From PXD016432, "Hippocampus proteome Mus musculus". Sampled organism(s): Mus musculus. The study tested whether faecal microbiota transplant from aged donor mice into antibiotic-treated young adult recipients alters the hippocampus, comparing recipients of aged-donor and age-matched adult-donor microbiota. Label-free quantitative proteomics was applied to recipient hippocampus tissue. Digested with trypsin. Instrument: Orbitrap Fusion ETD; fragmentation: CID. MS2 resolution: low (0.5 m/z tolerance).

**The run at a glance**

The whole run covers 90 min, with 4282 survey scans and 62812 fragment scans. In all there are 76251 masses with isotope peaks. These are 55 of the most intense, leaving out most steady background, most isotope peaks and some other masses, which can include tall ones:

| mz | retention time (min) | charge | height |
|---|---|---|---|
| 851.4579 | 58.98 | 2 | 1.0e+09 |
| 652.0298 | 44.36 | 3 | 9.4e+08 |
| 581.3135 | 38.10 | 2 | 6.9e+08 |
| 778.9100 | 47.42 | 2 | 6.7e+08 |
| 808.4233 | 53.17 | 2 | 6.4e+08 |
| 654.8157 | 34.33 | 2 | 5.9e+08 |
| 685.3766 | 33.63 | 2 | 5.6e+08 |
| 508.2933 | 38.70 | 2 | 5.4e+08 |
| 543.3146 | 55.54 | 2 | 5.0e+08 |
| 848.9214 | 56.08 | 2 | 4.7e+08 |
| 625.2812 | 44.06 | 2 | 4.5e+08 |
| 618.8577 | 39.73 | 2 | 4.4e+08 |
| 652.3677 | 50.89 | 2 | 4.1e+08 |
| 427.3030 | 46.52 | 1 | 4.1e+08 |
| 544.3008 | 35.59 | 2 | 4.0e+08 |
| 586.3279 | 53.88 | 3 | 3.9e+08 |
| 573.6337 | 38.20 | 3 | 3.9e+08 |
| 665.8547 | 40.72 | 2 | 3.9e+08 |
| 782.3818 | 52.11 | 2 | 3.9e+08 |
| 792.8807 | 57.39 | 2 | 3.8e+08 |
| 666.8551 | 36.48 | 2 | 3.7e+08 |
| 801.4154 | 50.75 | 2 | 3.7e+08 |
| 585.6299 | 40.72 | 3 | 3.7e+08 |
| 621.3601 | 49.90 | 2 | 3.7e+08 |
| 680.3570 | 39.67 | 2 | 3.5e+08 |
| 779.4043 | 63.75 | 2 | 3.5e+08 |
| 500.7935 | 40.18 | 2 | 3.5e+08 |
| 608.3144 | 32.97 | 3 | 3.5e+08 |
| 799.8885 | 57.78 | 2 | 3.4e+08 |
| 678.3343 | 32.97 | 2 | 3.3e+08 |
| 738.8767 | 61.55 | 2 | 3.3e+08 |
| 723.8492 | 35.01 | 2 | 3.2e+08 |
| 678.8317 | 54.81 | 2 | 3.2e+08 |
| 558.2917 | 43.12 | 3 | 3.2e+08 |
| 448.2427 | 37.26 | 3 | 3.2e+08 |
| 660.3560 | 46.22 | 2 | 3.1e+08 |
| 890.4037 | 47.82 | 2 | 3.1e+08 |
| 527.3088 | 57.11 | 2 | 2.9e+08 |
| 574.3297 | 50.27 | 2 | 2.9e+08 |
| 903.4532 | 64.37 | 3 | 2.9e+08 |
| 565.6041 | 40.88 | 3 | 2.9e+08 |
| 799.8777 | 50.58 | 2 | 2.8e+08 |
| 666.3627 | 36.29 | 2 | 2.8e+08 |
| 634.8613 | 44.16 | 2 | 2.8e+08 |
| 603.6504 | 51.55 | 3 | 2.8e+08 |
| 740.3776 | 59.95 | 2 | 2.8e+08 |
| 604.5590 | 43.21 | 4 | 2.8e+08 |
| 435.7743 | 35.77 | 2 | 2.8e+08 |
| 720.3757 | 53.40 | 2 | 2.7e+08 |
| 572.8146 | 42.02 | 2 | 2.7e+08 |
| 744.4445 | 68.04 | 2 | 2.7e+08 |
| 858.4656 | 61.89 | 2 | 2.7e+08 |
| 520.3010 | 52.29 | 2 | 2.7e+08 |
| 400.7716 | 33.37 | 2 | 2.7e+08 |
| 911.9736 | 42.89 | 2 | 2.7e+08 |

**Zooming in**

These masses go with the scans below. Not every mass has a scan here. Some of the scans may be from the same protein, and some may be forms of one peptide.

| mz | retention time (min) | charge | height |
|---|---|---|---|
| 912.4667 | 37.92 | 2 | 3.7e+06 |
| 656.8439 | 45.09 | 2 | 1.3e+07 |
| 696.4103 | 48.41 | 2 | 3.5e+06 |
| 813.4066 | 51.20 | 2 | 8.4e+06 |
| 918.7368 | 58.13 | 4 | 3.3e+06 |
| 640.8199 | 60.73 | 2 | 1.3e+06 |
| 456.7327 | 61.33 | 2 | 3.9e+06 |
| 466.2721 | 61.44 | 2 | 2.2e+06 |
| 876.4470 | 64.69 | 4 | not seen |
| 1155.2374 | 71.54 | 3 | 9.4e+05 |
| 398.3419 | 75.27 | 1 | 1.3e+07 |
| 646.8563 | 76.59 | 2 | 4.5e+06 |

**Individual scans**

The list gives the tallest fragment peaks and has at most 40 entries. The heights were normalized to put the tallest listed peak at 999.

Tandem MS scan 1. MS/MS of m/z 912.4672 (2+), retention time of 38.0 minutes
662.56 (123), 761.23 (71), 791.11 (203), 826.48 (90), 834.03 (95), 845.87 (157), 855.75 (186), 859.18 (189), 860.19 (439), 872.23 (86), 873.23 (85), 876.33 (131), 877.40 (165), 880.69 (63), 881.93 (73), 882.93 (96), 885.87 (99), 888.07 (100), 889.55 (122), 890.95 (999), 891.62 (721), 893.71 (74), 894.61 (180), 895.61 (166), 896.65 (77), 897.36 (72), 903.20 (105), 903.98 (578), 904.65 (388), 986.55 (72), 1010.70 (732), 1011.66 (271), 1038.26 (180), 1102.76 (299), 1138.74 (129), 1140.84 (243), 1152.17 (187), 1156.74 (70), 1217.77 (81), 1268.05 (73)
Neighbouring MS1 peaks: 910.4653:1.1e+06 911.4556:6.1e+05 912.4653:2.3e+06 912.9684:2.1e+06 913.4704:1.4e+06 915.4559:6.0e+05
Peak labels: y7 = 826.48 | y9 +PS = 1010.70 | y10 +K = 1138.74 | y12(2+) +GQ = 662.56 | y15(2+) +AGE = 791.11 | y16(2+) +E = 855.75 | y9 iso1 = 1011.66
Best candidate: [Carbamyl]-AEAGEGQKPSPAQLELR 35%; alternatively another sequence or form 65%
Protein: Pyridoxal kinase (Pdxk, Q8K183), if the peptide is right

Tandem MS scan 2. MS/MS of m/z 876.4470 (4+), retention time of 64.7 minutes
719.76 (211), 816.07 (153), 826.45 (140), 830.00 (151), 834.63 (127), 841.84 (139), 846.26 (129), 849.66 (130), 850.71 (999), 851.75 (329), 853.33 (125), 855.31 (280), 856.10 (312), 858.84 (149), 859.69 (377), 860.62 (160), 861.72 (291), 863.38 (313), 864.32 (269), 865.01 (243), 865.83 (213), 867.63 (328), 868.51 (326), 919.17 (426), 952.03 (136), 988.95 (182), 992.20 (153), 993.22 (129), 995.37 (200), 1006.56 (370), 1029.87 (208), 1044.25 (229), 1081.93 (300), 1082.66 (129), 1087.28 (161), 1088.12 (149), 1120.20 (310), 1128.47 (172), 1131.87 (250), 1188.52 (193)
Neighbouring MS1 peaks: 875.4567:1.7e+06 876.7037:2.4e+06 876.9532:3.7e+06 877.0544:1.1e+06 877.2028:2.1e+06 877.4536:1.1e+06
Peak labels: no assignments
Best candidate: none found

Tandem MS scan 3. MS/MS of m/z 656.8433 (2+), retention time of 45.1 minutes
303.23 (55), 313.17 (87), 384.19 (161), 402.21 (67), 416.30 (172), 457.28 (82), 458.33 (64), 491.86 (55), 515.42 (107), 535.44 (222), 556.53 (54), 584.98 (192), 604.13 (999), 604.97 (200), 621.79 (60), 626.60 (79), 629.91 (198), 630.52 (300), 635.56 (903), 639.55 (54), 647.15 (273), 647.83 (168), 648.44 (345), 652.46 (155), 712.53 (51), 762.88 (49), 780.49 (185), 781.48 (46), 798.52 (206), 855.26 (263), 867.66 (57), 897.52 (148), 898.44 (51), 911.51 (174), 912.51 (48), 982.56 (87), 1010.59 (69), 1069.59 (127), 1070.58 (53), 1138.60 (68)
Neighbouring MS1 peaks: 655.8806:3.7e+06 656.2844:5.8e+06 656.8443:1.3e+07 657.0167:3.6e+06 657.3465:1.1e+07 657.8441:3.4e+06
Peak labels: y3 +LQR = 416.30 | y4 +V = 515.42 | y5 +H = 652.46 | y6 +Q = 780.49 | y7 +M = 911.51 | y8 +A = 982.56 | y8(2+) = 491.86 | y9 +S = 1069.59 | y9(2+) = 535.44 | y10(2+) +V = 584.98 | b4 = 402.21 | b7 +MQH = 798.52 | b8 +V = 897.52 | b9 +L = 1010.59 | b10 +Q = 1138.60 | b3-H2O = 313.17 | b4-H2O = 384.19 | prec-H2O(2+) = 647.83 | b8 iso1 = 898.44 | y7 iso1 = 912.51 | y9 iso1 = 1070.58
Best candidate: [Carbamyl]-TVSAMQHVLQR 90%
Protein: Pyridoxal kinase (Pdxk, Q8K183)

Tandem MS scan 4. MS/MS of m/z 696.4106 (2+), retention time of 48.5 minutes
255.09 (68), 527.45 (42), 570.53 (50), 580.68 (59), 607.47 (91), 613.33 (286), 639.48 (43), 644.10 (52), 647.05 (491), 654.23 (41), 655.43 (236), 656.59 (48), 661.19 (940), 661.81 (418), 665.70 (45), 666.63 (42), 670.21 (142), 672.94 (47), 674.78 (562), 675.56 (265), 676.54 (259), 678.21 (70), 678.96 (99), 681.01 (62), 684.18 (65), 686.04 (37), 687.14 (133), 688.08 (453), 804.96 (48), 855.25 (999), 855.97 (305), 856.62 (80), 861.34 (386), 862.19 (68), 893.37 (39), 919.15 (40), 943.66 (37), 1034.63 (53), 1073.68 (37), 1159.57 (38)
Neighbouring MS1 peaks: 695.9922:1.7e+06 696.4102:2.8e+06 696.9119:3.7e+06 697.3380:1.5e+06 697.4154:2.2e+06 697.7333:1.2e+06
Peak labels: y4 = 527.45 | y5-NH3 = 639.48 | y9-NH3 = 1034.63 | prec-H2O(2+) = 687.14
Best candidate: [Carbamyl]-IIAPANLERPVR 30%; alternatively another sequence or form 70%
Protein: Abl interactor 2 (Abi2, P62484), if the peptide is right

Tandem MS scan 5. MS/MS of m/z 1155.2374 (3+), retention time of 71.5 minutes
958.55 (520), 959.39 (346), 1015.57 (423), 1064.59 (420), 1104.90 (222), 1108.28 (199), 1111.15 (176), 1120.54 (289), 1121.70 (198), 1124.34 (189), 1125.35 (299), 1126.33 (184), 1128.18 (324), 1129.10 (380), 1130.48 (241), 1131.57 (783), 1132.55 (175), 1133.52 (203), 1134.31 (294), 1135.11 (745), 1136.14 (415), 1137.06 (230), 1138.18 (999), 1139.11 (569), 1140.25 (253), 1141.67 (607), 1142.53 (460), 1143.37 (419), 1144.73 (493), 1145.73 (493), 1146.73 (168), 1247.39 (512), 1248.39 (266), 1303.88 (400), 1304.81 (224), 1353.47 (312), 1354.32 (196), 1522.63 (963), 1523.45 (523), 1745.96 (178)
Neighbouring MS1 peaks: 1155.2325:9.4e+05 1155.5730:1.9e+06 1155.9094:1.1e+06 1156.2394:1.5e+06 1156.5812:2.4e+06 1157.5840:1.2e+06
Peak labels: y22(2+) = 1247.39 | y23(2+) +L = 1303.88 | y24(2+) +V = 1353.47 | y27(2+) +PLQ = 1522.63 | y28(3+) +F = 1064.59 | y29(3+) +M = 1108.28 | y30(3+) +A = 1131.57
Best candidate: AAMFPLQVLGFEVDAVNSVQFSNHTGYAHWK 60%; alternatively another sequence or form 40%
Protein: Pyridoxal kinase (Pdxk, Q8K183), if the peptide is right

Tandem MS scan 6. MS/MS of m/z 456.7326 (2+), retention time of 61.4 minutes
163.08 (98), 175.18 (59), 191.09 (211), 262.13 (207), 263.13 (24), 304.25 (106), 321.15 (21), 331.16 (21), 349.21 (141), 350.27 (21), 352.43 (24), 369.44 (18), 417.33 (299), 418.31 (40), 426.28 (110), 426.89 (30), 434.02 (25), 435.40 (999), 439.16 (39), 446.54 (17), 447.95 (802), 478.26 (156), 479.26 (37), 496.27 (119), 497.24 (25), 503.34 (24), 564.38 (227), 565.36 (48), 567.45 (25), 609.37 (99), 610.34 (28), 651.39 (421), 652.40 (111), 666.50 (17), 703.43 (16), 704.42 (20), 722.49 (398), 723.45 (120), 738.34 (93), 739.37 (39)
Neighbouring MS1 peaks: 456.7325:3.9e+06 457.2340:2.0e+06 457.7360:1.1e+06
Peak labels: y1 +R = 175.18 | y3 +LF = 435.40 | y4 +E = 564.38 | y5 +S = 651.39 | b2 +FN = 262.13 | b3 +S = 349.21 | b4 +E = 478.26 | b6 +LF = 738.34 | y2-H2O = 304.25 | y3-H2O = 417.33 | b3-H2O = 331.16 | a3 = 321.15 | prec-H2O(2+) = 447.95 | b3 iso1 = 350.27 | b4 iso1 = 479.26 | y4 iso1 = 565.36 | y5 iso1 = 652.40 | b6 iso1 = 739.37
Best candidate: FNSELFR 95%
Protein: Netrin-5 (Ntn5, S4R1X6)

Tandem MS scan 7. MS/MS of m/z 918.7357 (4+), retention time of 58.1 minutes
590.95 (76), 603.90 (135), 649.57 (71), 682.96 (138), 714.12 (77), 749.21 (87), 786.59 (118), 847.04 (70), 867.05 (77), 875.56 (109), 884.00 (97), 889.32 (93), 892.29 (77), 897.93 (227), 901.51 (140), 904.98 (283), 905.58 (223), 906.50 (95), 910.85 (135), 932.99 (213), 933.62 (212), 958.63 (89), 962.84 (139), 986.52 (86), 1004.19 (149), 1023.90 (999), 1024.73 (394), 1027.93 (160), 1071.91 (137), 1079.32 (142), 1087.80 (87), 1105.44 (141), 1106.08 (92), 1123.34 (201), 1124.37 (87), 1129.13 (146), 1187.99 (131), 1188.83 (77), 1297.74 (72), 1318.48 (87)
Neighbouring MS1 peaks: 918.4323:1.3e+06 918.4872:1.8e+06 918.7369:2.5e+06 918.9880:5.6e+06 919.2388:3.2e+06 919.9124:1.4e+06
Peak labels: y7 = 786.59 | y18(2+) = 1023.90 | y18(3+) = 682.96 | y19(2+) +Q = 1087.80 | y20(2+) +A = 1123.34 | y27(3+) = 1004.19 | y28(3+) +A = 1027.93 | b13 = 1297.74 | b13(2+) = 649.57 | b14(2+) +E = 714.12 | b25(2+) = 1318.48 | y20(3+) or b15(2+) = 749.21
Best candidate: SSLATMAHAQSLVEAQPNVDKLVEDHLAVQSLIR with an M+1 precursor 60%; alternatively SSLATMAHAQSLVEAQPN[Deamidated]VDKLVEDHLAVQSLIR 15%; alternatively SSLATMAHAQSLVEAQ[Deamidated]PNVDKLVEDHLAVQSLIR 5%; alternatively another sequence or form 20%
Protein: 2-oxoglutarate dehydrogenase complex component E1 (Ogdh, Q60597)

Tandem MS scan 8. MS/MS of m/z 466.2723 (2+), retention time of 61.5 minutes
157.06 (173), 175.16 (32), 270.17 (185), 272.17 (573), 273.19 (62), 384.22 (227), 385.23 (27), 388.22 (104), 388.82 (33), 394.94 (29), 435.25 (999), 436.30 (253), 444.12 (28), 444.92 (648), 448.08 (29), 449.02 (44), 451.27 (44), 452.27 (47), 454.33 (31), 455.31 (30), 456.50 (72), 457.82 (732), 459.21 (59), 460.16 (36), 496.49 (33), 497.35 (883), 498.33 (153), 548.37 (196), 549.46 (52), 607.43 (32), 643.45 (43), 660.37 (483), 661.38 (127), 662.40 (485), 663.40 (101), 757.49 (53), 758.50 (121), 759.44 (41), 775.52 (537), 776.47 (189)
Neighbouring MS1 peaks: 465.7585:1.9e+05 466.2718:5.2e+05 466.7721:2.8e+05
Peak labels: y1 +R = 175.16 | y2 +P = 272.17 | y3 +Y = 435.25 | y4 +L = 548.37 | y5 +N = 662.40 | y6 +L = 775.52 | y6(2+) = 388.22 | b1 +[Carbamyl]-I = 157.06 | b2 +L = 270.17 | b3 +N = 384.22 | b4 +L = 497.35 | b5 +Y = 660.37 | b6 +P = 757.49 | y6-NH3 = 758.50 | b5-NH3 = 643.45 | b3 iso1 = 385.23 | y3 iso1 = 436.30 | b4 iso1 = 498.33 | y4 iso1 = 549.46 | b5 iso1 = 661.38 | y5 iso1 = 663.40 | y6-NH3 iso1 = 759.44 | y6 iso1 = 776.47
Best candidate: [Carbamyl]-ILNLYPR 90%
Protein: Dihydropyrimidinase-related protein 5 (Dpysl5, Q9EQF6)

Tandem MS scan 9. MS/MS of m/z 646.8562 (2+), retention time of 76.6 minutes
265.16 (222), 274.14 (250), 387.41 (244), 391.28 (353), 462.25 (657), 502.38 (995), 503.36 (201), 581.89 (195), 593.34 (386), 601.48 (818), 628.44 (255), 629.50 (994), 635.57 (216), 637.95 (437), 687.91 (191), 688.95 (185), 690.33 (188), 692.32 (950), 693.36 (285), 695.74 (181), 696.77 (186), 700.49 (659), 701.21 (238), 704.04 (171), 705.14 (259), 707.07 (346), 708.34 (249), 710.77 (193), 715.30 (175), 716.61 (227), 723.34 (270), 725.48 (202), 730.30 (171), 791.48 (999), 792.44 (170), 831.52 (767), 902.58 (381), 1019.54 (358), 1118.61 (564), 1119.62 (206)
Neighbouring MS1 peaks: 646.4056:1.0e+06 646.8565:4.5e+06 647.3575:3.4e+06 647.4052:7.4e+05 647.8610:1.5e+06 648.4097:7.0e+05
Peak labels: y2 +VR = 274.14 | y3 +I = 387.41 | y4 +D = 502.38 | y5 +V = 601.48 | y6 +V = 700.49 | y7 +M = 831.52 | y8 +A = 902.58 | y10(2+) +FL = 581.89 | b3 +[Carbamyl]-SFL = 391.28 | b4 +A = 462.25 | b5 +M = 593.34 | b6 +V = 692.32 | b7 +V = 791.48 | b9 +DI = 1019.54 | b10 +V = 1118.61 | prec-H2O(2+) = 637.95 | y4 iso1 = 503.36 | b6 iso1 = 693.36 | b7 iso1 = 792.44 | b10 iso1 = 1119.62
Best candidate: [Carbamyl]-SFLAMVVDIVR 90%
Protein: Pyridoxal kinase (Pdxk, Q8K183)

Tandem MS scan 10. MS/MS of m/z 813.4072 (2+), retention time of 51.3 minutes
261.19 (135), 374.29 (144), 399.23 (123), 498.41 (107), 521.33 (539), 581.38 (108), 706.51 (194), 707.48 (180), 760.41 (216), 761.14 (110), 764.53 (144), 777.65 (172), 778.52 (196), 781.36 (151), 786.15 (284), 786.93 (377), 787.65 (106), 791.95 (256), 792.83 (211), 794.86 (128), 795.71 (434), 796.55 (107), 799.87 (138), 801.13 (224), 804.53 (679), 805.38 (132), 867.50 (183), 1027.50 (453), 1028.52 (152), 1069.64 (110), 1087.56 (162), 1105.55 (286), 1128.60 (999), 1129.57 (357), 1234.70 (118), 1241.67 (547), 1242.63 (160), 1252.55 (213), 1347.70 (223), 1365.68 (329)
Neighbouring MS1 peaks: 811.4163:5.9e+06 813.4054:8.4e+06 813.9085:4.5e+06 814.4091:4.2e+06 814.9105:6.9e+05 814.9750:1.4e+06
Peak labels: y2 +NK = 261.19 | y3 +I = 374.29 | y4 +F = 521.33 | y6 +SV = 707.48 | y7 +C[Carbamidomethyl] = 867.50 | y8 +C[Carbamidomethyl] = 1027.50 | y9 +T = 1128.60 | y10 +L = 1241.67 | y12(2+) +GL = 706.51 | b5 = 498.41 | b10 = 1105.55 | b11 +F = 1252.55 | b12 +I = 1365.68 | b6-H2O = 581.38 | b10-H2O = 1087.56 | b12-H2O = 1347.70 | prec-H2O(2+) = 804.53 | y8 iso1 = 1028.52 | y9 iso1 = 1129.57 | y10 iso1 = 1242.63
Best candidate: VDGLLTC[Carbamidomethyl]C[Carbamidomethyl]SVFINK 99%
Protein: N(G),N(G)-dimethylarginine dimethylaminohydrolase 1 (Ddah1, Q9CWS0)

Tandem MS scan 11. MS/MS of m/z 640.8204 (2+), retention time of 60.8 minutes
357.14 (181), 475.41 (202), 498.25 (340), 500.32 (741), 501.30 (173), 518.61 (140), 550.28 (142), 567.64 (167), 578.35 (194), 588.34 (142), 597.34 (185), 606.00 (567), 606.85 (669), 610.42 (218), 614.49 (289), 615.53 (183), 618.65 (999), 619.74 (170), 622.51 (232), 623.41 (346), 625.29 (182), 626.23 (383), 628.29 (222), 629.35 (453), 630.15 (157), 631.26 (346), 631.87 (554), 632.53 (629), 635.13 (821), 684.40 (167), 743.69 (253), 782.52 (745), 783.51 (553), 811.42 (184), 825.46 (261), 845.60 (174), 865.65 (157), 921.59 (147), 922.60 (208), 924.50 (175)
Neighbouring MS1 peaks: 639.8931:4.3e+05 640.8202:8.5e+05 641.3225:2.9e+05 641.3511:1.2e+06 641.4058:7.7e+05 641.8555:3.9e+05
Peak labels: no assignments
Best candidate: not identified

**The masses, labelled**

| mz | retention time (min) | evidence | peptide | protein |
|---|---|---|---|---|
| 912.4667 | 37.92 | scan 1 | [Carbamyl]-AEAGEGQKPSPAQLELR (only a guess) | Pdxk, if the peptide is right |
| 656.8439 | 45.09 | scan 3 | [Carbamyl]-TVSAMQHVLQR | Pdxk |
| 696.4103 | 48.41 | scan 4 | [Carbamyl]-IIAPANLERPVR (only a guess) | Abi2, if the peptide is right |
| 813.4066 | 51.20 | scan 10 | VDGLLTC[Carbamidomethyl]C[Carbamidomethyl]SVFINK | Ddah1 |
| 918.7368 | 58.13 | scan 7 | SSLATMAHAQSLVEAQPNVDKLVEDHLAVQSLIR with an M+1 precursor (modification uncertain) | Ogdh |
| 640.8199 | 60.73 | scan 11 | not assigned | - |
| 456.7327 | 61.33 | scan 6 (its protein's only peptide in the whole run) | FNSELFR | Ntn5 (rests on one peptide) |
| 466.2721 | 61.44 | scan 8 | [Carbamyl]-ILNLYPR | Dpysl5 |
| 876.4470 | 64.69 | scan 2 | not assigned | - |
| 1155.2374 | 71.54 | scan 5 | AAMFPLQVLGFEVDAVNSVQFSNHTGYAHWK (uncertain) | Pdxk, if the peptide is right |
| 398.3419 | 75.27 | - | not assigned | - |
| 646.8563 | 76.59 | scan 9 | [Carbamyl]-SFLAMVVDIVR | Pdxk |

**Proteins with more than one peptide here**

- Scans 3 and 9: 2 peptides of Pyridoxal kinase (Pdxk, Q8K183). These scans cover residues 89-99 and 259-269 of its 312 residues. Scans 1 and 5 may belong here too.